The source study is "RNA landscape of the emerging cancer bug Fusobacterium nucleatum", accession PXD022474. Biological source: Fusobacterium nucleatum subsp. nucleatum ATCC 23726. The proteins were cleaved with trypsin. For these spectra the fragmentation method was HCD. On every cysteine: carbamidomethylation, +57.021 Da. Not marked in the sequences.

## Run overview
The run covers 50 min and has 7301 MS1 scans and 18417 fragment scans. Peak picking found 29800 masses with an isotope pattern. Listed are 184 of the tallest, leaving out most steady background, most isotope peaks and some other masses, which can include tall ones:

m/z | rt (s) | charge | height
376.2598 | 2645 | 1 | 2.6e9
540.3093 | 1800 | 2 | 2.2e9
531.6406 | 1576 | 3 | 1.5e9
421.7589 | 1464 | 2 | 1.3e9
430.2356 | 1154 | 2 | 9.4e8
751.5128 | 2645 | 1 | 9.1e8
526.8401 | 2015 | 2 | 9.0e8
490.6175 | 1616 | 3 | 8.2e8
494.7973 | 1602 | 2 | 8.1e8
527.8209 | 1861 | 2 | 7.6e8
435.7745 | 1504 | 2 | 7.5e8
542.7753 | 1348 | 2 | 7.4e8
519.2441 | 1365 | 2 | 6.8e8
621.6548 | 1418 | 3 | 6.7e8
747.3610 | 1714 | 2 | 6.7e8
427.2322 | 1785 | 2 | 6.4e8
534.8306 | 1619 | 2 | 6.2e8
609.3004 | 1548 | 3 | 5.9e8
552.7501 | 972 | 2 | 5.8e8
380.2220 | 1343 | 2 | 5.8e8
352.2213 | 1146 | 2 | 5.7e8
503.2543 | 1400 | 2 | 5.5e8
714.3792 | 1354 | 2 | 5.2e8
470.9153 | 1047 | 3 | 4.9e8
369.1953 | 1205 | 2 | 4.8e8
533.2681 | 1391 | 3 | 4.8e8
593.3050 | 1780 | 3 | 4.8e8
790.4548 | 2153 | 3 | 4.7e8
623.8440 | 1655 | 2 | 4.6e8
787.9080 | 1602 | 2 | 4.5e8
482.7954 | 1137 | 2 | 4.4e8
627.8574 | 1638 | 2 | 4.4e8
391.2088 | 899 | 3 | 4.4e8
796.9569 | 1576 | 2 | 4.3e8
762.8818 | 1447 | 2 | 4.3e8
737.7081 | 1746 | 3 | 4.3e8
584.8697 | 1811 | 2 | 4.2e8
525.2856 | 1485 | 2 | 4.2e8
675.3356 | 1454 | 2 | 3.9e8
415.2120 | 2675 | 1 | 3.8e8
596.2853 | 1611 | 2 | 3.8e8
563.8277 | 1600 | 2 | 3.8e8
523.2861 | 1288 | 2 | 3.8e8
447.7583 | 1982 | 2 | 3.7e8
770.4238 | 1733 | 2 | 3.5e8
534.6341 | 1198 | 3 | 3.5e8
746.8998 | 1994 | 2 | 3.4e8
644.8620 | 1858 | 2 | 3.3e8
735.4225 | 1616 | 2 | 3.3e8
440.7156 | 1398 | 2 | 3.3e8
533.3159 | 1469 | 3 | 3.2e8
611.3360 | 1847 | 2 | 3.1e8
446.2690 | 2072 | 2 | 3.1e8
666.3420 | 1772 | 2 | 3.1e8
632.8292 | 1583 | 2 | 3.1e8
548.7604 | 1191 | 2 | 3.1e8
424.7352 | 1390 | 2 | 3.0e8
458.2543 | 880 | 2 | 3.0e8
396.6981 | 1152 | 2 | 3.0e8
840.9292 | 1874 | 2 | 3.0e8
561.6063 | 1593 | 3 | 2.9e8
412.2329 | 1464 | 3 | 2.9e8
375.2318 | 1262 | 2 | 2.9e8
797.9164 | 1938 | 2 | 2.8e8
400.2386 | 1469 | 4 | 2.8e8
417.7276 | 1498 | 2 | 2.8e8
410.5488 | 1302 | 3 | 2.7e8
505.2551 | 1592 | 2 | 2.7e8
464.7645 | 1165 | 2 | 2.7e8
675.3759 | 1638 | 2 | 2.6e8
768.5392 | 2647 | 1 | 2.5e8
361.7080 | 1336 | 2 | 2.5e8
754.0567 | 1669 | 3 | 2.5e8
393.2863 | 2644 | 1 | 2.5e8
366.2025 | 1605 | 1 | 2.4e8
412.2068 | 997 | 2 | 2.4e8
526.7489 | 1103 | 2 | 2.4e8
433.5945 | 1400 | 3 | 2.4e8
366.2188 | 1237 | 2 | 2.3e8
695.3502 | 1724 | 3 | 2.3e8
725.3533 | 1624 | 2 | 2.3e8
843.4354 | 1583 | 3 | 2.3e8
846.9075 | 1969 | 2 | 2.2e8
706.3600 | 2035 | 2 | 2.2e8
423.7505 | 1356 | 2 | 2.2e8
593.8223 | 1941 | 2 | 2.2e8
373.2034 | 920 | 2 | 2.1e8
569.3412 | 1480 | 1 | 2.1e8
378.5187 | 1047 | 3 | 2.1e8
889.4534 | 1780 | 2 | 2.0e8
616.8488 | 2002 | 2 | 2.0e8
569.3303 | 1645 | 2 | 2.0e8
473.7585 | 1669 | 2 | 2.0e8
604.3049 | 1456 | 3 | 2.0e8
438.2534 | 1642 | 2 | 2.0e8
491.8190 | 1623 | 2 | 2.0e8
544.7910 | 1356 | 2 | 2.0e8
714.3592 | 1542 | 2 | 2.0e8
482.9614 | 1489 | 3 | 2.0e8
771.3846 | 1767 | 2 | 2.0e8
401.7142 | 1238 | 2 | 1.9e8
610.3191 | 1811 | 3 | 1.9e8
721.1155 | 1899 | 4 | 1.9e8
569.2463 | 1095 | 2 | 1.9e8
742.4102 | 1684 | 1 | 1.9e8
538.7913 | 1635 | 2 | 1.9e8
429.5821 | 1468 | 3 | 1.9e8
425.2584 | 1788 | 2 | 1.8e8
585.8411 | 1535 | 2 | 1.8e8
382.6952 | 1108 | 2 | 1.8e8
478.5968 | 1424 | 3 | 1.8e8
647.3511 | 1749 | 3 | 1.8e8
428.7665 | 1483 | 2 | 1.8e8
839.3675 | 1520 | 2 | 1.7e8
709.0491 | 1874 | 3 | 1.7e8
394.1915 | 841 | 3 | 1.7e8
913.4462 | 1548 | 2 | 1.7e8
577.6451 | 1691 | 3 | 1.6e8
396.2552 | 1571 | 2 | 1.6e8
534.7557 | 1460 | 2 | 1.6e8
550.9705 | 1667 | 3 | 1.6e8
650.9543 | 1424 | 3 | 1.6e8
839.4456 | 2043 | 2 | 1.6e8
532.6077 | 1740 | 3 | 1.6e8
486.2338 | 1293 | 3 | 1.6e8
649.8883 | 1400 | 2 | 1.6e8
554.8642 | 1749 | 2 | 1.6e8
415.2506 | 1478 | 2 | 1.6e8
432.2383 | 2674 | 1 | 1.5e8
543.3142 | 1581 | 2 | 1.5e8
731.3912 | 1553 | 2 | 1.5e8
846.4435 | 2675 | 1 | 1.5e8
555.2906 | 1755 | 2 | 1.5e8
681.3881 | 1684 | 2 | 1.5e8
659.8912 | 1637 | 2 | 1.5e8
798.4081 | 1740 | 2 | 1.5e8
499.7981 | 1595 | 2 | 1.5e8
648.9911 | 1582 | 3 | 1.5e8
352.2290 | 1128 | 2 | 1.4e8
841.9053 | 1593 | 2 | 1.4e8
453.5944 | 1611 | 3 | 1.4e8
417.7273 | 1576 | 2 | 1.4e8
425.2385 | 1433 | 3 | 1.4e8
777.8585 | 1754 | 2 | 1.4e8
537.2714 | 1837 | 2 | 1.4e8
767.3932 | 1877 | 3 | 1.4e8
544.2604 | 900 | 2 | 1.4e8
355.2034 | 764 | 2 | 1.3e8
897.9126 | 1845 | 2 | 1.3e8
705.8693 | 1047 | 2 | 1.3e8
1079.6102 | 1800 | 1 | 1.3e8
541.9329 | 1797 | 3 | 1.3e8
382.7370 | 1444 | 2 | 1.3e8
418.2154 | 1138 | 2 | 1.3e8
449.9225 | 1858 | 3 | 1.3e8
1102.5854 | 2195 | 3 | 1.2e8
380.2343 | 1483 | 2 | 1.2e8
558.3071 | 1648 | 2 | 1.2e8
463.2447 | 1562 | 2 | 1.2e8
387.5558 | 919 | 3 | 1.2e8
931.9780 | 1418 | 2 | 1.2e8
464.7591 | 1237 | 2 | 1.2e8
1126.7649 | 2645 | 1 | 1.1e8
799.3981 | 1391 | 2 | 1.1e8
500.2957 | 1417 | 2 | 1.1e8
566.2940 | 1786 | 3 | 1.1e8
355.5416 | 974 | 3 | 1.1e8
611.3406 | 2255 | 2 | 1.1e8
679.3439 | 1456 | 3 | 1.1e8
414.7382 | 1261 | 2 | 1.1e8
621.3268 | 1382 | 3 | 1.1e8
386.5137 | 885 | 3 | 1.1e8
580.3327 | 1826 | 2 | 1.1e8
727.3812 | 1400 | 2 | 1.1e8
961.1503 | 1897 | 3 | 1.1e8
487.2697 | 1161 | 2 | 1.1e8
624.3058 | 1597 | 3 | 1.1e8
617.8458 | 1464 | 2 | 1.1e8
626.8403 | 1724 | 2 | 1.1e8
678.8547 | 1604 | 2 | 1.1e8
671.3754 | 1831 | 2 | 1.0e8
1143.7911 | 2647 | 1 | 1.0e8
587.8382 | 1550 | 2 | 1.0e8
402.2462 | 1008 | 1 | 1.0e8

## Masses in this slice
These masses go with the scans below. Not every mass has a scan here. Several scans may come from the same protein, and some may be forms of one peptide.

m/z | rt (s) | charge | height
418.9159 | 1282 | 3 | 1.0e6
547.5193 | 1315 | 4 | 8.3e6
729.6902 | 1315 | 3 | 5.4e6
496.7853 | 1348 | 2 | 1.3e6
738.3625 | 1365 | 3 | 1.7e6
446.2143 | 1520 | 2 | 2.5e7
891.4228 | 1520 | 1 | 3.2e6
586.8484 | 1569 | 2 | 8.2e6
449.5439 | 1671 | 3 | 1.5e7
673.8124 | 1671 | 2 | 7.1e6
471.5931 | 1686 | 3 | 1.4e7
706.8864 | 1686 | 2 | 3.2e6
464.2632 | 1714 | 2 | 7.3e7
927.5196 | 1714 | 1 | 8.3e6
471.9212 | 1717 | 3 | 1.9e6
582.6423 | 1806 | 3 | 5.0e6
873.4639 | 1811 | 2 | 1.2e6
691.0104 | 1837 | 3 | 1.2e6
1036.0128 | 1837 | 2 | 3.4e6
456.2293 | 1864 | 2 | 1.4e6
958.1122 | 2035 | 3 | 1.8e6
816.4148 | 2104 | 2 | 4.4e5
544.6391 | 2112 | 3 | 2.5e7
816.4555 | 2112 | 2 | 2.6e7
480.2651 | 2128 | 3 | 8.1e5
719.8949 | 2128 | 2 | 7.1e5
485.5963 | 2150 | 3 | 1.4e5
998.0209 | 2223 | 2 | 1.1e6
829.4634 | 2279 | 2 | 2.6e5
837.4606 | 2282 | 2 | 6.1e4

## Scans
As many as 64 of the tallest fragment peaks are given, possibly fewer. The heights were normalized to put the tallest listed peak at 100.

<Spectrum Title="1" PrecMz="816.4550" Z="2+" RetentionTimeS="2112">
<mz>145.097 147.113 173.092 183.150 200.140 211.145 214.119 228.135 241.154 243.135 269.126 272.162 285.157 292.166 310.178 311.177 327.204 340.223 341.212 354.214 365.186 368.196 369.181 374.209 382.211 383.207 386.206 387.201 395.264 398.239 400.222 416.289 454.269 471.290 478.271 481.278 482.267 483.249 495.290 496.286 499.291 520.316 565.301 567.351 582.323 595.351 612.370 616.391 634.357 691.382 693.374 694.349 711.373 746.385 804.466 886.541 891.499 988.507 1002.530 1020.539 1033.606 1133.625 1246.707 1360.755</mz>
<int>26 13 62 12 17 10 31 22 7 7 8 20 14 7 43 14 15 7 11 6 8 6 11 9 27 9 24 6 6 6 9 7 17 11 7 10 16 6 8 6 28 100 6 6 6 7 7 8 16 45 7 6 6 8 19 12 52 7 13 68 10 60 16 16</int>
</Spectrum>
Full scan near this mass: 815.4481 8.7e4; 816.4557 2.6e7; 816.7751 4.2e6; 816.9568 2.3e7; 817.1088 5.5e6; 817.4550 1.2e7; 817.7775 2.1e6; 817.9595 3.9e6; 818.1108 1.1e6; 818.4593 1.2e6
First choice: TAVNLLESLGNPIYK
Probability correct: 99%
Annotated peaks: [(145.097, "a2"), (147.113, "y1"), (173.092, "b2"), (183.150, "internal PI-CO"), (200.140, "internal NL-CO"), (211.145, "internal PI"), (214.119, "internal VN"), (228.135, "internal NL"), (243.135, "internal LE"), (269.126, "internal GNP"), (272.162, "b3"), (285.157, "internal AVN"), (292.166, "y2-H2O"), (310.178, "y2"), (327.204, "internal VNL"), (368.196, "b4-H2O"), (369.181, "b4-NH3"), (374.209, "internal PIY"), (382.211, "internal LGNP"), (386.206, "b4"), (398.239, "internal AVNL"), (481.278, "b5-H2O"), (482.267, "b5-NH3"), (499.291, "b5"), (520.316, "y4"), (595.351, "b6-NH3"), (612.370, "b6"), (634.357, "y5"), (691.382, "y6"), (804.466, "y7"), (891.499, "y8"), (1002.530, "y9-H2O"), (1020.539, "y9"), (1133.625, "y10"), (1246.707, "y11"), (1360.755, "y12")]
Another precursor seems to contribute: LKDM(+15.99)ELIELNEAFAAQSLGVIK/3 at m/z 816.78, with y4 416.289, y9 886.541, b8 988.507, y10 1033.606

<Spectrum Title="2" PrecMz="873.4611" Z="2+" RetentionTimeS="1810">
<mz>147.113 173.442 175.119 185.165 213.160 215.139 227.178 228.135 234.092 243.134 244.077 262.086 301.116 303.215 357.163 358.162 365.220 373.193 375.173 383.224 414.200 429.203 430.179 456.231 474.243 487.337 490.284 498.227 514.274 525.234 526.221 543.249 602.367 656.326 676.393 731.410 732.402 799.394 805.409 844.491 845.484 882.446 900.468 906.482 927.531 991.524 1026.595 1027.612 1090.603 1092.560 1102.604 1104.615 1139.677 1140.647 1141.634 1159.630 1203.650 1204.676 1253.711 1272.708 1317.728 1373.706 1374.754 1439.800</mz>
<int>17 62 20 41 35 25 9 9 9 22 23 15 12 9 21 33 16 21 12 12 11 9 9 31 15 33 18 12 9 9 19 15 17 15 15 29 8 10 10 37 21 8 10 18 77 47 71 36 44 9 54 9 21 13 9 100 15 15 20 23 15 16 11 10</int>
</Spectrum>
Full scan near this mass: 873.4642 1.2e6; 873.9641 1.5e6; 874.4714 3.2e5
First choice: LEDANLVM(+15.99)IEDLAKR
Probability correct: 99%
Annotated peaks: [(175.119, "y1"), (215.139, "a2"), (243.134, "b2"), (301.116, "internal DAN"), (303.215, "y2"), (358.162, "b3"), (414.200, "internal DANL"), (429.203, "b4"), (474.243, "internal NLVM(+15.99)"), (487.337, "y4"), (525.234, "b5-H2O"), (526.221, "b5-NH3"), (543.249, "b5"), (602.367, "y5"), (656.326, "b6"), (731.410, "y6"), (844.491, "y7"), (927.531, "y8-CH4SO"), (991.524, "y8"), (1026.595, "y9-CH4SO"), (1090.603, "y9"), (1139.677, "y10-CH4SO"), (1317.728, "y11"), (1439.800, "y13-CH4SO")]

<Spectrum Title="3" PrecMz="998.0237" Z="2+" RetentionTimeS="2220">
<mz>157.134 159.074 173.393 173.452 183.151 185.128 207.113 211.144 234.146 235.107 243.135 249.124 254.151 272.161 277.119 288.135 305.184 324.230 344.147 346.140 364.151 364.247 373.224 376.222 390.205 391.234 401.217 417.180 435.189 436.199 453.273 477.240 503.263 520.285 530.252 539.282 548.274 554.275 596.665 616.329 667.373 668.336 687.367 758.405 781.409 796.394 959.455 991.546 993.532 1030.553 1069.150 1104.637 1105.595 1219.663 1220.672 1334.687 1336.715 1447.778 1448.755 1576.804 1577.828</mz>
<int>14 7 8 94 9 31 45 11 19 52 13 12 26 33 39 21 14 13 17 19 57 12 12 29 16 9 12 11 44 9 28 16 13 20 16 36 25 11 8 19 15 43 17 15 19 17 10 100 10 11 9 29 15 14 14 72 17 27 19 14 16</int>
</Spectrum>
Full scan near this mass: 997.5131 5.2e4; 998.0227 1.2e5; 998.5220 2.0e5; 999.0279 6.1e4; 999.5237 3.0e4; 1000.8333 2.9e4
First choice: IASFEIN(+0.98)DIPLIEYAASK
Probability correct: 99%
Annotated peaks: [(157.134, "a2"), (183.151, "internal IP-CO"), (185.128, "b2"), (207.113, "internal SF-CO"), (211.144, "internal IP"), (234.146, "y2"), (235.107, "internal SF"), (243.135, "internal EI"), (249.124, "internal FE-CO"), (254.151, "b3-H2O"), (272.161, "b3"), (277.119, "internal FE"), (305.184, "y3"), (324.230, "internal IPL"), (344.147, "internal IN(+0.98)D"), (346.140, "internal SFE-H2O"), (364.151, "internal SFE"), (376.222, "y4"), (390.205, "internal FEI"), (401.217, "b4-H2O"), (435.189, "internal ASFE"), (453.273, "internal PLIE"), (530.252, "b5-H2O"), (539.282, "y5"), (548.274, "b5"), (668.336, "y6"), (781.409, "y7"), (991.546, "y9"), (1104.637, "y10"), (1219.663, "y11"), (1220.672, "y11 isotope"), (1334.687, "y12"), (1447.778, "y13"), (1576.804, "y14")]

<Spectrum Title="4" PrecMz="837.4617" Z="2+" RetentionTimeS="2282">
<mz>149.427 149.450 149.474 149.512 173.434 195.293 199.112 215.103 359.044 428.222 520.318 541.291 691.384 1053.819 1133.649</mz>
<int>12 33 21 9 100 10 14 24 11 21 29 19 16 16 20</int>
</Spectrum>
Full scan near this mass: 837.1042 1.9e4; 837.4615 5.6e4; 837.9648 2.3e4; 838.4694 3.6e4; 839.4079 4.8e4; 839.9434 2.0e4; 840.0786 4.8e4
First choice: (+42.01)-TAVNLLESLGNPIYK
Probability correct: 35%
Annotated peaks: [(215.103, "b2"), (428.222, "b4"), (520.318, "y4"), (541.291, "b5"), (691.384, "y6"), (1133.649, "y10")]

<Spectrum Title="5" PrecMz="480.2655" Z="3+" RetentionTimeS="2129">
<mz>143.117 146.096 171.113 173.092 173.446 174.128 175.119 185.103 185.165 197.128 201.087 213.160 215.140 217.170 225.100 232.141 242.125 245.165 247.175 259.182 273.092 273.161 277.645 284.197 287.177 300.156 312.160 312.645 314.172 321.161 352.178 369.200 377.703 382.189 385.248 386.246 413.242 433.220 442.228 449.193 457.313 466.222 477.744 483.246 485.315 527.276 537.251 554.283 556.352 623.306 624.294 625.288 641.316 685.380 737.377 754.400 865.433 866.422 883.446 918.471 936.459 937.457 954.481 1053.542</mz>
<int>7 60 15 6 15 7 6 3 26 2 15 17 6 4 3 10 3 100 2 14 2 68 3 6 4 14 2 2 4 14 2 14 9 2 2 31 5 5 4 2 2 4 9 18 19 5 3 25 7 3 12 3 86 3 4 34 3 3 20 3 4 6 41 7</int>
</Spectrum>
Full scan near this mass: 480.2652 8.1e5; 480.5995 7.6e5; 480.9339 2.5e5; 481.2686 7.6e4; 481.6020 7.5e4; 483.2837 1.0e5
First choice: (+26.02)-VFIVAEISANHGR
Probability correct: 90%
Annotated peaks: [(143.117, "internal VA-CO"), (171.113, "internal VA"), (173.092, "internal AE-CO"), (175.119, "y1"), (185.103, "y3^2"), (185.165, "internal IV-CO"), (201.087, "internal AE"), (213.160, "internal IV"), (232.141, "y2"), (242.125, "y4^2"), (245.165, "a2"), (273.161, "b2"), (277.645, "y5^2"), (284.197, "internal IVA"), (300.156, "internal VAE"), (312.160, "y6-H2O^2"), (312.645, "y6-NH3^2"), (314.172, "internal AEI"), (321.161, "y6^2"), (352.178, "y3-NH3"), (369.200, "y3"), (377.703, "y7^2"), (386.246, "b3"), (413.242, "internal IVAE"), (433.220, "y8-H2O^2"), (442.228, "y8^2"), (466.222, "y4-NH3"), (477.744, "y9^2"), (483.246, "y4"), (485.315, "b4"), (527.276, "y10^2"), (537.251, "y5-NH3"), (554.283, "y5"), (556.352, "b5"), (623.306, "y6-H2O"), (624.294, "y6-NH3"), (641.316, "y6"), (737.377, "y7-NH3"), (754.400, "y7"), (865.433, "y8-H2O"), (866.422, "y8-NH3"), (883.446, "y8"), (936.459, "y9-H2O"), (937.457, "y9-NH3"), (954.481, "y9"), (1053.542, "y10")]

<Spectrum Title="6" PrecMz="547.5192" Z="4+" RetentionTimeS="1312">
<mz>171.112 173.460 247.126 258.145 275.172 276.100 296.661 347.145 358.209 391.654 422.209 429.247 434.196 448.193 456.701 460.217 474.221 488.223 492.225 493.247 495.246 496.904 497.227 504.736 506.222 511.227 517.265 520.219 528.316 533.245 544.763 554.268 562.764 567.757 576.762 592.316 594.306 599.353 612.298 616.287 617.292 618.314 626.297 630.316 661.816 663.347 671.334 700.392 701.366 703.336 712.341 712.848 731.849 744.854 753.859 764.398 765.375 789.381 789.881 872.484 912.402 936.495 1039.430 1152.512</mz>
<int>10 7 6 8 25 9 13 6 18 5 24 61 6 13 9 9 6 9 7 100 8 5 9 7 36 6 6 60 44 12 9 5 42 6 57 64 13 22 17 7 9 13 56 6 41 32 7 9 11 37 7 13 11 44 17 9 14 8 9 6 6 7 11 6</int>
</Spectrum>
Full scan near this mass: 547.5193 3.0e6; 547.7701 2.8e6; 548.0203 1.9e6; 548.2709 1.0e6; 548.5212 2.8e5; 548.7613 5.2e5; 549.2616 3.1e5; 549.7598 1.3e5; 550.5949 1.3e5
First choice: SGLSDHTM(+15.99)GHLVATTAVAM(+15.99)GAK
Probability correct: 99%
Annotated peaks: [(171.112, "internal GL"), (247.126, "y5^2"), (258.145, "b3"), (275.172, "y3"), (276.100, "internal AM(+15.99)G"), (296.661, "y6^2"), (347.145, "b10^3"), (358.209, "y4-CH4SO"), (422.209, "y4"), (429.247, "y5-CH4SO"), (493.247, "y5"), (520.219, "b10^2"), (528.316, "y6-CH4SO"), (567.757, "b11-H2O^2"), (576.762, "b11^2"), (592.316, "y6"), (599.353, "y7-CH4SO"), (617.292, "b12-H2O^2"), (626.297, "b12^2"), (661.816, "b13^2"), (663.347, "y7"), (703.336, "b14-H2O^2"), (712.341, "b14^2"), (753.859, "b15-H2O^2"), (764.398, "y8"), (789.381, "b16-H2O^2"), (789.881, "b16-H2O^2 isotope"), (872.484, "y10-CH4SO"), (936.495, "y10"), (1039.430, "b10"), (1152.512, "b11")]

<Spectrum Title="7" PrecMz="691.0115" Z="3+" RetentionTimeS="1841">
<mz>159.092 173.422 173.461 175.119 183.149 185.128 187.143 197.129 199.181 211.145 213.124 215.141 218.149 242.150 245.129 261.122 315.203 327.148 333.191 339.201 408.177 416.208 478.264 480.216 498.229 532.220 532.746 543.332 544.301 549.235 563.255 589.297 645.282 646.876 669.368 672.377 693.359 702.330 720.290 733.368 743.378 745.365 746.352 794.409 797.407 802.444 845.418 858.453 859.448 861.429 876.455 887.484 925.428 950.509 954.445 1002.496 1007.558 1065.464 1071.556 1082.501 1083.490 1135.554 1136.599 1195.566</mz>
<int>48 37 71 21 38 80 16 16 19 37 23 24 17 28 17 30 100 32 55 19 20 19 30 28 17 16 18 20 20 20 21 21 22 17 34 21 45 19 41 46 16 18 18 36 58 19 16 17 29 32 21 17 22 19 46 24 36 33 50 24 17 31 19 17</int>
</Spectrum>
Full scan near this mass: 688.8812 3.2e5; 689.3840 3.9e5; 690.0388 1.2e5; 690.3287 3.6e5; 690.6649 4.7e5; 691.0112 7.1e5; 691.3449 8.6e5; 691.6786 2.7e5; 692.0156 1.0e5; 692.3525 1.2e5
First choice: VGNYDITLLQCTSQYPAK
Probability correct: 99%
Annotated peaks: [(218.149, "y2"), (315.203, "y3"), (478.264, "y4"), (532.746, "y9-H2O^2"), (549.235, "b5"), (589.297, "y5-NH3"), (645.282, "b6-NH3"), (693.359, "y6"), (745.365, "b7-H2O"), (794.409, "y7"), (858.453, "b8-H2O"), (876.455, "b8"), (954.445, "y8"), (1065.464, "y9-NH3"), (1082.501, "y9"), (1195.566, "y10")]

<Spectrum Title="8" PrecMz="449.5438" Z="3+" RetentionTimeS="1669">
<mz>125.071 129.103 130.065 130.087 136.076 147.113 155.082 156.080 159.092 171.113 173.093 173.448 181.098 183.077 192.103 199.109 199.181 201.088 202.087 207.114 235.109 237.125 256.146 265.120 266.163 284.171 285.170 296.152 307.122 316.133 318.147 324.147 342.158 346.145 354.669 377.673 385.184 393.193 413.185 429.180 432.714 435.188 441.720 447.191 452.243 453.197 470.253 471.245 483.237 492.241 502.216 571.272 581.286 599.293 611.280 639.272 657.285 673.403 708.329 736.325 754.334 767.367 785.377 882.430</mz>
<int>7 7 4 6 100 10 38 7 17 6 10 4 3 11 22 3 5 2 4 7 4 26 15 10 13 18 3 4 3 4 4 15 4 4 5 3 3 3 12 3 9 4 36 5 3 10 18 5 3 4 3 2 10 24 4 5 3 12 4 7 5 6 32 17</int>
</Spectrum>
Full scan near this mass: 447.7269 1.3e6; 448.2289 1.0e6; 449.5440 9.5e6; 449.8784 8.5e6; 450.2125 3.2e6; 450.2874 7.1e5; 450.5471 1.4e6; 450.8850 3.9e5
First choice: EAYTPWEWHK
Probability correct: 99%
Annotated peaks: [(129.103, "y1-H2O"), (130.087, "y1-NH3"), (136.076, "imm. Y"), (147.113, "y1"), (159.092, "imm. W"), (171.113, "internal TP-CO"), (173.093, "a2"), (181.098, "internal TP-H2O"), (183.077, "b2-H2O"), (199.109, "internal TP"), (201.088, "b2"), (207.114, "internal AY-CO"), (235.109, "internal AY"), (237.125, "internal YT-CO"), (265.120, "internal YT"), (266.163, "y2-H2O"), (284.171, "y2"), (296.152, "internal WH-CO"), (316.133, "internal WE"), (324.147, "internal WH"), (346.145, "b3-H2O"), (393.193, "y5^2"), (413.185, "internal PWE"), (432.714, "y6-H2O^2"), (441.720, "y6^2"), (447.191, "b4-H2O"), (452.243, "y3-H2O"), (470.253, "y3"), (483.237, "y7-H2O^2"), (492.241, "y7^2"), (581.286, "y4-H2O"), (599.293, "y4"), (639.272, "internal WEWH"), (736.325, "internal PWEWH"), (767.367, "y5-H2O"), (785.377, "y5"), (882.430, "y6")]

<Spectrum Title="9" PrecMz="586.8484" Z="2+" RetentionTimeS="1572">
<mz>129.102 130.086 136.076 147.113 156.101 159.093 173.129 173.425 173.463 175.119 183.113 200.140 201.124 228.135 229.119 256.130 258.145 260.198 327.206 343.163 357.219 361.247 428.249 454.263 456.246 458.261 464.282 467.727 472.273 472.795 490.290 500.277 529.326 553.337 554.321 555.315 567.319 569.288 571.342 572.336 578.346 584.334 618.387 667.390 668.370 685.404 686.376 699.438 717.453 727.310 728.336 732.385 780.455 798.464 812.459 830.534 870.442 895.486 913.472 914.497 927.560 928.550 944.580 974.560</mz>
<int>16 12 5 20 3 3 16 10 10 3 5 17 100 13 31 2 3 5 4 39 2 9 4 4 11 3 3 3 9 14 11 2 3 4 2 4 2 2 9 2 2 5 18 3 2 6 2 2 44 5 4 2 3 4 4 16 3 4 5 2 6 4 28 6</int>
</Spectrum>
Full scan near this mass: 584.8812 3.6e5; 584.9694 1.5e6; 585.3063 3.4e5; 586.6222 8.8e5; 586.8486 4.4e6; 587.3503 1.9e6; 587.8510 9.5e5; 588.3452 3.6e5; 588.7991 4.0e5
First choice: DINIVKETIK
Probability correct: 99%
Annotated peaks: [(129.102, "y1-H2O"), (130.086, "y1-NH3"), (147.113, "y1"), (200.140, "internal IN-CO"), (201.124, "a2"), (228.135, "internal IN"), (229.119, "b2"), (258.145, "internal KE"), (260.198, "y2"), (327.206, "internal NIV"), (343.163, "b3"), (361.247, "y3"), (428.249, "a4"), (456.246, "b4"), (458.261, "internal VKET"), (464.282, "y8-NH3^2"), (472.273, "y4-H2O"), (472.795, "y8^2"), (490.290, "y4"), (555.315, "b5"), (618.387, "y5"), (699.438, "y6-H2O"), (717.453, "y6"), (812.459, "b7"), (830.534, "y7"), (895.486, "b8-H2O"), (927.560, "y8-NH3"), (944.580, "y8")]

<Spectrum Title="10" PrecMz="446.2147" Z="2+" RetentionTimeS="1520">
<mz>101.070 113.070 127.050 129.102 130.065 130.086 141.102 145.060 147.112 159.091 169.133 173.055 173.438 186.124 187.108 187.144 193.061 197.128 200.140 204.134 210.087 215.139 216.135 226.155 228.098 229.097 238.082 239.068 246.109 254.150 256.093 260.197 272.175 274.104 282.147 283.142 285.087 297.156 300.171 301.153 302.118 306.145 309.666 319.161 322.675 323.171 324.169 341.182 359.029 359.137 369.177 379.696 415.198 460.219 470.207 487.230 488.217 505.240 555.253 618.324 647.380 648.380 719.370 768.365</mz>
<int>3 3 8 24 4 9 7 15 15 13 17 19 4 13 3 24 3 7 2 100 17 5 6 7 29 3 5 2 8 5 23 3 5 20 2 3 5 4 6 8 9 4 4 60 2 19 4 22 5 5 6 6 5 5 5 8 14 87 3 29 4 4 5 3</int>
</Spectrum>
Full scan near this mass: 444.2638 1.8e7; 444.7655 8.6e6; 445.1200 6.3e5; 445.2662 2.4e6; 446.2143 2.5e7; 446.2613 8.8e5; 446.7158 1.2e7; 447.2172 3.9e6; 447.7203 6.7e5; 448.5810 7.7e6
First choice: DGTIWDGK
Probability correct: 99%
Annotated peaks: [(129.102, "y1-H2O"), (130.086, "y1-NH3"), (145.060, "a2"), (147.112, "y1"), (159.091, "imm. W"), (173.055, "b2"), (186.124, "y2-H2O"), (187.108, "y2-NH3"), (187.144, "internal TI-CO"), (197.128, "internal TI-H2O"), (204.134, "y2"), (215.139, "internal TI"), (246.109, "a3"), (256.093, "b3-H2O"), (272.175, "internal IW-CO"), (274.104, "b3"), (300.171, "internal IW"), (301.153, "y3-H2O"), (309.666, "y5^2"), (319.161, "y3"), (359.137, "internal WDG"), (369.177, "b4-H2O"), (379.696, "y7-H2O^2"), (415.198, "internal IWD"), (487.230, "y4-H2O"), (488.217, "y4-NH3"), (505.240, "y4"), (555.253, "b5-H2O"), (618.324, "y5"), (719.370, "y6")]

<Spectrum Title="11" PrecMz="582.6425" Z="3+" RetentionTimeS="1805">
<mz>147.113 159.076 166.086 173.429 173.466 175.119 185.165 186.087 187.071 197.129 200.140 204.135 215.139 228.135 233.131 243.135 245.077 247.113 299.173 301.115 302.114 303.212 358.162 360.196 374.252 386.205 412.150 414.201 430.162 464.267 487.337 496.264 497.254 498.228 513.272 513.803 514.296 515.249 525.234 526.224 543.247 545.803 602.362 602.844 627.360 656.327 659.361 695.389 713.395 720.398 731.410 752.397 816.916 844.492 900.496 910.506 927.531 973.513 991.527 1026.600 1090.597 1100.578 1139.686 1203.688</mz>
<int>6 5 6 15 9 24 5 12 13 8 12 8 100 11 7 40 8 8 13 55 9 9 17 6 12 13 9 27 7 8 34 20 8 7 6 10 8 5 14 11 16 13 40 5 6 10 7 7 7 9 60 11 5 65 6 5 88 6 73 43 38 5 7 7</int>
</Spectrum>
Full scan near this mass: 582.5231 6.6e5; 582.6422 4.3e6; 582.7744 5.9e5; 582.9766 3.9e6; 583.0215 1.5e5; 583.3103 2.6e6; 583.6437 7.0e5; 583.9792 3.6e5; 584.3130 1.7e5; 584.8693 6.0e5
The same neutral mass as scan 2, at another charge and at about the same time. Shared peaks include scan 2's y1, y2, y4, y5, y6, y7, y8 and y9.
First choice: LEDANLVM(+15.99)IEDLAKR
Probability correct: 99%
Annotated peaks: [(159.076, "internal DA-CO"), (175.119, "y1"), (186.087, "internal AN"), (187.071, "internal DA"), (200.140, "internal AK"), (215.139, "a2"), (228.135, "internal NL"), (243.135, "b2"), (245.077, "internal ED"), (247.113, "internal VM(+15.99)"), (299.173, "internal ANL"), (301.115, "internal DAN"), (303.212, "y2"), (358.162, "b3"), (360.196, "internal LVM(+15.99)"), (374.252, "y3"), (414.201, "internal DANL"), (464.267, "y8-CH4SO^2"), (487.337, "y4"), (496.264, "y8^2"), (513.803, "y9-CH4SO^2"), (515.249, "a5"), (525.234, "b5-H2O"), (543.247, "b5"), (545.803, "y9^2"), (602.362, "y5"), (656.327, "b6"), (659.361, "y11^2"), (713.395, "y6-H2O"), (720.398, "y13-CH4SO^2"), (731.410, "y6"), (752.397, "y13^2"), (816.916, "y14^2"), (844.492, "y7"), (927.531, "y8-CH4SO"), (973.513, "y8-H2O"), (991.527, "y8"), (1026.600, "y9-CH4SO"), (1090.597, "y9"), (1139.686, "y10-CH4SO"), (1203.688, "y10")]

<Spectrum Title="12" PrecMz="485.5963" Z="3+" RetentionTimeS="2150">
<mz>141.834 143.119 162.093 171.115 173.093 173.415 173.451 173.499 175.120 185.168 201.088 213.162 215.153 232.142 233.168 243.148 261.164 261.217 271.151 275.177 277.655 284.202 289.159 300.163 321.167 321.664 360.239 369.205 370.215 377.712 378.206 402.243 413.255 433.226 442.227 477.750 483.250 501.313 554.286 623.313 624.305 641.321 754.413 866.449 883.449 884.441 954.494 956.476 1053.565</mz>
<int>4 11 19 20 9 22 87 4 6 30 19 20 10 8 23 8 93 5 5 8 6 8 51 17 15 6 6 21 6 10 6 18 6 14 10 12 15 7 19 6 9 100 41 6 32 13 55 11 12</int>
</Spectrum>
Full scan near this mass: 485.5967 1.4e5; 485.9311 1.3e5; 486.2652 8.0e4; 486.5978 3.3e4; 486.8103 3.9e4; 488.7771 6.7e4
Against scan 5, the neutral mass is about 15.99 Da heavier. Shared peaks include scan 5's y6^2, y7, y7^2, y8, y8^2, y9, y9^2 and y10. Moved by the same mass: that scan's b2 to 289.159, b3 to 402.243, b4 to 501.313.
First choice: (+42.01)-VFIVAEISANHGR
Probability correct: 85%
Annotated peaks: [(143.119, "internal VA-CO"), (171.115, "internal VA"), (173.093, "internal AE-CO"), (175.120, "y1"), (185.168, "internal IV-CO"), (201.088, "internal AE"), (213.162, "internal IV"), (232.142, "y2"), (261.164, "a2"), (271.151, "b2-H2O"), (284.202, "internal IVA"), (289.159, "b2"), (321.167, "y6^2"), (369.205, "y3"), (377.712, "y7^2"), (402.243, "b3"), (433.226, "y8-H2O^2"), (442.227, "y8^2"), (477.750, "y9^2"), (483.250, "y4"), (501.313, "b4"), (554.286, "y5"), (623.313, "y6-H2O"), (641.321, "y6"), (754.413, "y7"), (883.449, "y8"), (954.494, "y9"), (1053.565, "y10")]

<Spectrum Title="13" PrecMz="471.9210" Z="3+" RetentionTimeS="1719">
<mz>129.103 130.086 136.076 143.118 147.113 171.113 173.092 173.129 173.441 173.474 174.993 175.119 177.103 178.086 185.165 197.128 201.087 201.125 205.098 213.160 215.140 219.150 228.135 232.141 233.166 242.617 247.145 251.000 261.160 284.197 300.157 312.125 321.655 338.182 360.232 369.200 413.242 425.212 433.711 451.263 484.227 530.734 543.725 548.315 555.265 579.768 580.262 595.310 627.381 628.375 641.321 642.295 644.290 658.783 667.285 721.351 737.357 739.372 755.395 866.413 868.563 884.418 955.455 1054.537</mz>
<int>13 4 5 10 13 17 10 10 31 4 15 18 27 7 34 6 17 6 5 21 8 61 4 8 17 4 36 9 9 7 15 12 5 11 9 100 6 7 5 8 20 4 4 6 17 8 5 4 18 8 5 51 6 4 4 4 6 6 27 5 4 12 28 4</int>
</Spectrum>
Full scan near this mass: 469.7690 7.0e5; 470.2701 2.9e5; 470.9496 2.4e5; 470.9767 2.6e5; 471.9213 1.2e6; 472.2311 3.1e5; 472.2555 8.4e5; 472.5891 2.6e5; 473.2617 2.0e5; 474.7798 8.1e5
Against scan 5, this peptide measures about 25.03 Da lighter. Shared peaks include that scan's y1, y2 and y3.
First choice: VFIVAEISAN(+0.98)HGR
Probability correct: 99%
Annotated peaks: [(143.118, "internal VA-CO"), (171.113, "internal VA"), (173.092, "internal AE-CO"), (173.129, "internal IS-CO"), (175.119, "y1"), (185.165, "internal IV-CO"), (201.087, "internal AE"), (201.125, "internal IS"), (213.160, "internal IV"), (219.150, "a2"), (232.141, "y2"), (233.166, "internal FI-CO"), (242.617, "y4^2"), (247.145, "b2"), (261.160, "internal FI"), (284.197, "internal IVA"), (300.157, "internal VAE"), (321.655, "y6^2"), (360.232, "b3"), (369.200, "y3"), (413.242, "internal IVAE"), (433.711, "y8-H2O^2"), (484.227, "y4"), (555.265, "y5"), (642.295, "y6"), (866.413, "y8-H2O"), (884.418, "y8"), (955.455, "y9"), (1054.537, "y10")]

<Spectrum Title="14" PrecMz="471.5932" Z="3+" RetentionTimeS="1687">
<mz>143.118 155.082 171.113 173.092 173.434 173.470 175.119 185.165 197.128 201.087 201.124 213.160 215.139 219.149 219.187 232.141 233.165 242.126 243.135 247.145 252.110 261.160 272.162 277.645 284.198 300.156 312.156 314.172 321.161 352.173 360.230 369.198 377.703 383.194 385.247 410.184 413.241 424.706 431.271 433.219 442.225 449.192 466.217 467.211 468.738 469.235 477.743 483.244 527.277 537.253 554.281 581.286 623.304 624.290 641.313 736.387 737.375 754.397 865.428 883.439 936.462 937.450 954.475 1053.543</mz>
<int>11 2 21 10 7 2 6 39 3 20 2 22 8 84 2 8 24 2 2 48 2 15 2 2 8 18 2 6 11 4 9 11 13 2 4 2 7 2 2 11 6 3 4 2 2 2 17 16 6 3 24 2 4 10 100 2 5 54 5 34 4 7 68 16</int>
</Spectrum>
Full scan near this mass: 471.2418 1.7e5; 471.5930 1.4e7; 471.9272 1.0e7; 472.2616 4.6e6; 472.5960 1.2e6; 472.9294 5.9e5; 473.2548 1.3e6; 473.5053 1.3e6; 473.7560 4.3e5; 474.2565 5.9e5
Against scan 13, the neutral mass is about 0.98 Da lighter. The peaks in common include that scan's b2, b3, y1, y2 and y3. Shifted by that mass, divided by the ion's charge: that scan's y4 to 483.244, y4^2 to 242.126, y5 to 554.281, y6 to 641.313, y6^2 to 321.161.
First choice: VFIVAEISANHGR
Probability correct: 99%
Annotated peaks: [(143.118, "internal VA-CO"), (171.113, "internal VA"), (173.092, "internal AE-CO"), (175.119, "y1"), (185.165, "internal IV-CO"), (201.087, "internal AE"), (201.124, "internal IS"), (213.160, "internal IV"), (215.139, "internal EI-CO"), (219.149, "a2"), (232.141, "y2"), (233.165, "internal FI-CO"), (242.126, "y4^2"), (243.135, "internal EI"), (247.145, "b2"), (252.110, "internal NH"), (261.160, "internal FI"), (272.162, "internal ISA"), (277.645, "y5^2"), (284.198, "internal IVA"), (300.156, "internal VAE"), (312.156, "y6-H2O^2"), (314.172, "internal AEI"), (321.161, "y6^2"), (352.173, "y3-NH3"), (360.230, "b3"), (369.198, "y3"), (377.703, "y7^2"), (413.241, "internal IVAE"), (433.219, "y8-H2O^2"), (442.225, "y8^2"), (466.217, "y4-NH3"), (468.738, "y9-H2O^2"), (469.235, "y9-H2O^2 isotope"), (477.743, "y9^2"), (483.244, "y4"), (527.277, "y10^2"), (537.253, "y5-NH3"), (554.281, "y5"), (623.304, "y6-H2O"), (624.290, "y6-NH3"), (641.313, "y6"), (736.387, "y7-H2O"), (737.375, "y7-NH3"), (754.397, "y7"), (865.428, "y8-H2O"), (883.439, "y8"), (936.462, "y9-H2O"), (937.450, "y9-NH3"), (954.475, "y9"), (1053.543, "y10")]

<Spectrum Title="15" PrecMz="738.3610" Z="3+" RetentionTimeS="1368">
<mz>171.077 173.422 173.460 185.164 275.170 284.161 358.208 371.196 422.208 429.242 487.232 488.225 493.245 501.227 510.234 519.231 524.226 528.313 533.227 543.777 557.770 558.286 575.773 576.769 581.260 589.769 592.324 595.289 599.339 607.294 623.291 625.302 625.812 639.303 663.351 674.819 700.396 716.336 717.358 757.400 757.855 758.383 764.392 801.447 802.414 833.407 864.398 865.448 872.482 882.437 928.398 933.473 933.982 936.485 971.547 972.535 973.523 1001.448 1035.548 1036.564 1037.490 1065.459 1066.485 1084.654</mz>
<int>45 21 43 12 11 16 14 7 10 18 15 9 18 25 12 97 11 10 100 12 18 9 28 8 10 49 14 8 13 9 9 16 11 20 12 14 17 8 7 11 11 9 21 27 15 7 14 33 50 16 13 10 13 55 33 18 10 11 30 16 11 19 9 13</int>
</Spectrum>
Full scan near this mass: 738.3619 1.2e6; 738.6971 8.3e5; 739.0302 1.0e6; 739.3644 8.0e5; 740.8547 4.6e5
First choice: unknown

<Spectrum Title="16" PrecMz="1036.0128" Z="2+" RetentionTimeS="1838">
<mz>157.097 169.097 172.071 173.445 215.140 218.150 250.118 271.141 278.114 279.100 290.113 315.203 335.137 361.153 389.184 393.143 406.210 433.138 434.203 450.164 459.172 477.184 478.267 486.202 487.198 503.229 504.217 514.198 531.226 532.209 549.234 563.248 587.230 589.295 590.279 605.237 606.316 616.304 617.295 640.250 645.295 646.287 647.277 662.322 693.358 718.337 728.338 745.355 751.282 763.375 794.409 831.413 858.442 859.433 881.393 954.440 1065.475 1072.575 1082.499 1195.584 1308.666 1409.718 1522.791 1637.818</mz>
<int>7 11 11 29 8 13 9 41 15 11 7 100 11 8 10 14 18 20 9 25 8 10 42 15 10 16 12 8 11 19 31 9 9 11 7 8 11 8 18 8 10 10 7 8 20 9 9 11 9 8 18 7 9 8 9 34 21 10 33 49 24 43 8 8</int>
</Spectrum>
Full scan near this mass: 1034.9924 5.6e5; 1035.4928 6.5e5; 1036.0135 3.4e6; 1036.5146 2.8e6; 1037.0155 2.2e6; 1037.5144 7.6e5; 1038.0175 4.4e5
Same neutral mass as scan 7, at another charge and at about the same time. Recurring here: scan 7's y2, y3, y4, y6, y7, y8, y9 and y10.
First choice: VGNYDITLLQCTSQYPAK
Probability correct: 99%
Annotated peaks: [(157.097, "b2"), (169.097, "internal PA"), (172.071, "internal GN"), (215.140, "internal IT"), (218.150, "y2"), (250.118, "internal NY-CO"), (271.141, "b3"), (278.114, "internal NY"), (279.100, "internal YD"), (315.203, "y3"), (335.137, "internal GNY"), (389.184, "internal QYP"), (393.143, "internal NYD"), (406.210, "a4"), (434.203, "b4"), (450.164, "internal GNYD"), (478.267, "y4"), (503.229, "internal LQCT"), (531.226, "b5-H2O"), (532.209, "b5-NH3"), (549.234, "b5"), (589.295, "y5-NH3"), (606.316, "y5"), (645.295, "b6-NH3"), (662.322, "b6"), (693.358, "y6"), (745.355, "b7-H2O"), (763.375, "b7"), (794.409, "y7"), (858.442, "b8-H2O"), (859.433, "b8-NH3"), (954.440, "y8"), (1065.475, "y9-NH3"), (1082.499, "y9"), (1195.584, "y10"), (1308.666, "y11"), (1409.718, "y12"), (1522.791, "y13"), (1637.818, "y14")]

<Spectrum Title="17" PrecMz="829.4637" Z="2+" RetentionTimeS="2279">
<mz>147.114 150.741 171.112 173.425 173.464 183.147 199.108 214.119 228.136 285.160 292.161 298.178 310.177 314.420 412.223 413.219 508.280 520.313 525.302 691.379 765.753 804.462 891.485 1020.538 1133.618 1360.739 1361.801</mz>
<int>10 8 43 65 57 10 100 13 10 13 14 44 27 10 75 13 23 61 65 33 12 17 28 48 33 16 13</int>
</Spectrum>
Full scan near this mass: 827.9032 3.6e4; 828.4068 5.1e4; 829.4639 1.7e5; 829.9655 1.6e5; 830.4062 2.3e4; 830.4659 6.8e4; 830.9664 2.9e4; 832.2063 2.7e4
Compared with scan 1, the neutral mass is about 26.02 Da heavier. Shared peaks include that scan's y2, y4, y6, y7, y8, y9, y10 and y12. Shifted by that mass: that scan's b2 to 199.108, b3 to 298.178, b4 to 412.223, b5 to 525.302.
First choice: (+26.02)-TAVNLLESLGNPIYK
Probability correct: 85%
Annotated peaks: [(147.114, "y1"), (171.112, "a2"), (199.108, "b2"), (214.119, "internal VN"), (228.136, "internal NL"), (298.178, "b3"), (310.177, "y2"), (412.223, "b4"), (508.280, "b5-NH3"), (520.313, "y4"), (525.302, "b5"), (691.379, "y6"), (804.462, "y7"), (891.485, "y8"), (1020.538, "y9"), (1133.618, "y10"), (1360.739, "y12")]

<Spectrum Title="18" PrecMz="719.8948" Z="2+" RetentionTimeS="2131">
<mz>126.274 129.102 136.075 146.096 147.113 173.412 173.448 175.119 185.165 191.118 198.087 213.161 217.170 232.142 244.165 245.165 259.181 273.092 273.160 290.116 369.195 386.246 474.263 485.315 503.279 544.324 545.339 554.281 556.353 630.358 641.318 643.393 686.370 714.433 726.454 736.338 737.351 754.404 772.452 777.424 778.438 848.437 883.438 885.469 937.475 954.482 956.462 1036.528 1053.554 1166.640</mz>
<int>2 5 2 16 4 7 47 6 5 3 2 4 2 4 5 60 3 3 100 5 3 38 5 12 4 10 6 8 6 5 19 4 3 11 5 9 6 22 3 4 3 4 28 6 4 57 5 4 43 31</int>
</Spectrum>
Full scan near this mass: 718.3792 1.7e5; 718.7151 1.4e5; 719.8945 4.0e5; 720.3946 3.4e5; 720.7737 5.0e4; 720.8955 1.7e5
Same neutral mass as scan 5, at another charge and at about the same time. Recurring here: that scan's y2, y3, y5, y6, y7, y8, y9 and y10.
First choice: (+26.02)-VFIVAEISANHGR
Probability correct: 85%
Annotated peaks: [(175.119, "y1"), (185.165, "internal IV-CO"), (213.161, "internal IV"), (232.142, "y2"), (245.165, "a2"), (273.160, "b2"), (369.195, "y3"), (386.246, "b3"), (485.315, "b4"), (554.281, "y5"), (556.353, "b5"), (641.318, "y6"), (754.404, "y7"), (883.438, "y8"), (954.482, "y9"), (1036.528, "y10-NH3"), (1053.554, "y10"), (1166.640, "y11")]

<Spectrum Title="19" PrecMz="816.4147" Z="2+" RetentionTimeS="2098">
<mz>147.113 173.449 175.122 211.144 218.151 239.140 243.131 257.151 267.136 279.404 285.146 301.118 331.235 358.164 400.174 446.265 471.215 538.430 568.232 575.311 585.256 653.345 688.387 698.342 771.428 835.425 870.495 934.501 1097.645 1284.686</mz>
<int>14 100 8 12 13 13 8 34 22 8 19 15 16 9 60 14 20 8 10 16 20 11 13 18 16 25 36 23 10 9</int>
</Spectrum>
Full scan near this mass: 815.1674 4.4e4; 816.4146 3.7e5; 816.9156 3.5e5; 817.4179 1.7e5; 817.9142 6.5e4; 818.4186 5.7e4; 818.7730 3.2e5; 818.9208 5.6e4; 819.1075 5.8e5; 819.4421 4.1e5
First choice: (+42.01)-LEDANLVM(+15.99)IEDLAK
Probability correct: 90%
Annotated peaks: [(147.113, "y1"), (218.151, "y2"), (257.151, "a2"), (267.136, "b2-H2O"), (285.146, "b2"), (301.118, "internal DAN"), (331.235, "y3"), (358.164, "internal IED"), (400.174, "b3"), (446.265, "y4"), (471.215, "b4"), (568.232, "b5-NH3"), (575.311, "y5"), (585.256, "b5"), (688.387, "y6"), (698.342, "b6"), (771.428, "y7-CH4SO"), (835.425, "y7"), (870.495, "y8-CH4SO"), (934.501, "y8")]

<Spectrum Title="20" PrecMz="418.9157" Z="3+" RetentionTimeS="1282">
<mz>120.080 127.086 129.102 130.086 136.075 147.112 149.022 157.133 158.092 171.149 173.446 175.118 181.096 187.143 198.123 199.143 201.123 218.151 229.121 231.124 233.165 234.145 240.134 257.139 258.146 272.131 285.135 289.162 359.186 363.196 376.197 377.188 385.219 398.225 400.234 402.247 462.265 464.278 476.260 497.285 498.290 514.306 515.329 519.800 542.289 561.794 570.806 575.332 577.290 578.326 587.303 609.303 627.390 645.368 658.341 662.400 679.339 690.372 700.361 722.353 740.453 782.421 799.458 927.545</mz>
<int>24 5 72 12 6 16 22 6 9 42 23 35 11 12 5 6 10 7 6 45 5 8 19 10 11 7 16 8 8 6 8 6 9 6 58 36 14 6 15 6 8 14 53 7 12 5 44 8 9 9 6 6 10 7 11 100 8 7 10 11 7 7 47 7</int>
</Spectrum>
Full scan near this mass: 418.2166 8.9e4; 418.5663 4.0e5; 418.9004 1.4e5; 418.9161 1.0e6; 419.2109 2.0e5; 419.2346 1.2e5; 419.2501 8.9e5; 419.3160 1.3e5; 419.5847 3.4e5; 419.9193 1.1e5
First choice: VVEKHFILNR
Probability correct: 99%
Annotated peaks: [(120.080, "imm. F"), (158.092, "y1-NH3"), (171.149, "a2"), (175.118, "y1"), (199.143, "b2"), (240.134, "internal EK-H2O"), (257.139, "internal HF-CO"), (258.146, "internal EK"), (272.131, "y2-NH3"), (285.135, "internal HF"), (289.162, "y2"), (385.219, "y3-NH3"), (400.234, "y6^2"), (402.247, "y3"), (464.278, "y7^2"), (515.329, "y4"), (519.800, "y8-H2O^2"), (575.332, "b5-H2O"), (578.326, "y9^2"), (645.368, "y5-NH3"), (662.400, "y5"), (782.421, "y6-NH3"), (799.458, "y6"), (927.545, "y7")]

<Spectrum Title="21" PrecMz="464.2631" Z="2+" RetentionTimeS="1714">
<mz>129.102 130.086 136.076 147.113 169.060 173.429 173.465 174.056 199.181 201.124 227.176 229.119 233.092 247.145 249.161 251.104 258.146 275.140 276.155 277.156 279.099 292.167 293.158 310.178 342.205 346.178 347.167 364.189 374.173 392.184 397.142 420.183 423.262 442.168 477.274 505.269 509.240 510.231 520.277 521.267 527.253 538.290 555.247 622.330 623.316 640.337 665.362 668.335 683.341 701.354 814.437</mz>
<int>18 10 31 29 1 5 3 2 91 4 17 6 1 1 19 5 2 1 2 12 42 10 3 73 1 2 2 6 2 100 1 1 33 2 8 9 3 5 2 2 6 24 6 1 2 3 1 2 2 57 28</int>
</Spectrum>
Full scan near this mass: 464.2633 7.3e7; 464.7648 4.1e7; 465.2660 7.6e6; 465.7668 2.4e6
First choice: ILYDLYK
Probability correct: 99%
Annotated peaks: [(129.102, "y1-H2O"), (130.086, "y1-NH3"), (136.076, "imm. Y"), (147.113, "y1"), (199.181, "a2"), (201.124, "internal DL-CO"), (227.176, "b2"), (229.119, "internal DL"), (249.161, "internal LY-CO"), (251.104, "internal YD-CO"), (277.156, "internal LY"), (279.099, "internal YD"), (292.167, "y2-H2O"), (310.178, "y2"), (392.184, "internal LYD"), (423.262, "y3"), (477.274, "a4"), (505.269, "b4"), (520.277, "y4-H2O"), (521.267, "y4-NH3"), (538.290, "y4"), (555.247, "internal YDLY"), (683.341, "y5-H2O"), (701.354, "y5"), (814.437, "y6")]

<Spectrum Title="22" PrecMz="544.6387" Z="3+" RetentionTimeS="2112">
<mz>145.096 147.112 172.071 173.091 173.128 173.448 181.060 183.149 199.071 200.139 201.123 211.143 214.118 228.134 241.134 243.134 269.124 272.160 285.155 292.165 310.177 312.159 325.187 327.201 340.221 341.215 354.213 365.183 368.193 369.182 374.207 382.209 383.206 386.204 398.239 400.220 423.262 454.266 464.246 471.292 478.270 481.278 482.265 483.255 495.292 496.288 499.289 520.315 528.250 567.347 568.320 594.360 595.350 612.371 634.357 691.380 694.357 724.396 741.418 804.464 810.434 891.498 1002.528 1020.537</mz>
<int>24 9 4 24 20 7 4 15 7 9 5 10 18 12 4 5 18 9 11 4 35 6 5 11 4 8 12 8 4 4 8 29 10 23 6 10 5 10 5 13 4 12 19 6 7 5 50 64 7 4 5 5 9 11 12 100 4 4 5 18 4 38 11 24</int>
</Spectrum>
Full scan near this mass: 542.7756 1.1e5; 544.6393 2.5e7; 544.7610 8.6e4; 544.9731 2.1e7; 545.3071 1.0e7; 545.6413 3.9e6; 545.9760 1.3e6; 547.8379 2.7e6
The same neutral mass as scan 1, in a different charge state and at about the same time. Shared peaks include that scan's y1, y2, y4, y5, y6, y7, y8 and y9.
First choice: TAVNLLESLGNPIYK
Probability correct: 99%
Annotated peaks: [(145.096, "a2"), (147.112, "y1"), (172.071, "internal GN"), (173.091, "b2"), (173.128, "internal SL-CO"), (183.149, "internal PI-CO"), (200.139, "internal NL-CO"), (201.123, "internal SL"), (211.143, "internal PI"), (214.118, "internal VN"), (228.134, "internal NL"), (243.134, "internal LE"), (269.124, "internal GNP"), (272.160, "b3"), (285.155, "internal AVN"), (292.165, "y2-H2O"), (310.177, "y2"), (325.187, "internal NPI"), (327.201, "internal VNL"), (368.193, "b4-H2O"), (374.207, "internal PIY"), (382.209, "internal LGNP"), (386.204, "b4"), (398.239, "internal AVNL"), (423.262, "y3"), (471.292, "a5"), (481.278, "b5-H2O"), (482.265, "b5-NH3"), (499.289, "b5"), (520.315, "y4"), (594.360, "b6-H2O"), (595.350, "b6-NH3"), (612.371, "b6"), (634.357, "y5"), (691.380, "y6"), (724.396, "b7-NH3"), (741.418, "b7"), (804.464, "y7"), (810.434, "b8-H2O"), (891.498, "y8"), (1002.528, "y9-H2O"), (1020.537, "y9")]

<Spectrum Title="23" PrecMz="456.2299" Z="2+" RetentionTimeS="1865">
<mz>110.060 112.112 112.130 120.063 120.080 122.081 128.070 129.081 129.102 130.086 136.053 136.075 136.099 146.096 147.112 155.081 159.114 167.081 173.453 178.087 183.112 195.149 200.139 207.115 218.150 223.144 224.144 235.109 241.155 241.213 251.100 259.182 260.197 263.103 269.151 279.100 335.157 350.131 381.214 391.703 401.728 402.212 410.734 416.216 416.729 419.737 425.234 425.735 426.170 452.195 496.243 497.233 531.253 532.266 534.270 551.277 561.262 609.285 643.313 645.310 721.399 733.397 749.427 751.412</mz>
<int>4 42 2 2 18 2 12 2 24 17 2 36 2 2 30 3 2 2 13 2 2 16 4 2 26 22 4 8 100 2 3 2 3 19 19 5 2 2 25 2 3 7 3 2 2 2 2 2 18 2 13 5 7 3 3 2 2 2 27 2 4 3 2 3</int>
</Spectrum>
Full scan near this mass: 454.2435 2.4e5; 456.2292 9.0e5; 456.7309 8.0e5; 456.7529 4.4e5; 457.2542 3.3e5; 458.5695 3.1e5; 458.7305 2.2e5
First choice: (+26.02)-EIFDYAK
Probability correct: 90%
Annotated peaks: [(120.080, "imm. F"), (128.070, "a1"), (129.102, "y1-H2O"), (130.086, "y1-NH3"), (136.075, "imm. Y"), (147.112, "y1"), (200.139, "y2-H2O"), (207.115, "internal YA-CO"), (218.150, "y2"), (235.109, "internal YA"), (241.155, "a2"), (263.103, "internal FD"), (269.151, "b2"), (279.100, "internal DY"), (381.214, "y3"), (416.216, "b3"), (426.170, "internal FDY"), (496.243, "y4"), (531.253, "b4"), (643.313, "y5")]

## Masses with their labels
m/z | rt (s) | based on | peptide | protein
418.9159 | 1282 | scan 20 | VVEKHFILNR | pseI
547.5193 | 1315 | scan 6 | SGLSDHTM(+15.99)GHLVATTAVAM(+15.99)GAK | pseI
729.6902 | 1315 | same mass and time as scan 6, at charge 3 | SGLSDHTM(+15.99)GHLVATTAVAM(+15.99)GAK | pseI
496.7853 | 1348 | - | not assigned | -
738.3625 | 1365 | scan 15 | not assigned | -
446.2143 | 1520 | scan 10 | DGTIWDGK | pseI
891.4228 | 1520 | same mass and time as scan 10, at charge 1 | DGTIWDGK | pseI
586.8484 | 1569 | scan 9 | DINIVKETIK | pseI
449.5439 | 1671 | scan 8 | EAYTPWEWHK | pseI
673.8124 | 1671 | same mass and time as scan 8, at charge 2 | EAYTPWEWHK | pseI
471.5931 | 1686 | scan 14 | VFIVAEISANHGR | pseI
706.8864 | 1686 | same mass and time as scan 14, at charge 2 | VFIVAEISANHGR | pseI
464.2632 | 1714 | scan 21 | ILYDLYK | pseI
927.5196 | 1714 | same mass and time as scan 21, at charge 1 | ILYDLYK | pseI
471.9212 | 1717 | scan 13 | VFIVAEISAN(+0.98)HGR | pseI
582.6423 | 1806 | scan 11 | LEDANLVM(+15.99)IEDLAKR | pseI
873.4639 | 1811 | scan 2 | LEDANLVM(+15.99)IEDLAKR | pseI
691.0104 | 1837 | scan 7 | VGNYDITLLQCTSQYPAK | pseI
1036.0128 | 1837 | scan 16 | VGNYDITLLQCTSQYPAK | pseI
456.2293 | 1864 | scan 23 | (+26.02)-EIFDYAK | pseI
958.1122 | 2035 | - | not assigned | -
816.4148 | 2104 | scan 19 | (+42.01)-LEDANLVM(+15.99)IEDLAK | pseI
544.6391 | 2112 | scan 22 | TAVNLLESLGNPIYK | pseI
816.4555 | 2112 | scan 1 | TAVNLLESLGNPIYK | pseI
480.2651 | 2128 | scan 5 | (+26.02)-VFIVAEISANHGR | pseI
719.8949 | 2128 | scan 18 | (+26.02)-VFIVAEISANHGR | pseI
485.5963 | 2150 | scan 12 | (+42.01)-VFIVAEISANHGR | pseI
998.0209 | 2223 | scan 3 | IASFEIN(+0.98)DIPLIEYAASK | pseI
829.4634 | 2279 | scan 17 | (+26.02)-TAVNLLESLGNPIYK | pseI
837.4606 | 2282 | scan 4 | (+42.01)-TAVNLLESLGNPIYK (only a guess) | pseI, if the peptide is right

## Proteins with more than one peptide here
- Scans 1, 2, 3, 5, 6, 7, 8, 9, 10, 11, 12, 13, 14, 16, 17, 18, 19, 20, 21, 22 and 23: 13 peptides of Pseudaminic acid synthase (pseI, D5RFF8). These scans cover residues 171-193, 226-257, 271-303, 329-361 and 366-397 of its 508 residues. Scan 4 may belong here too.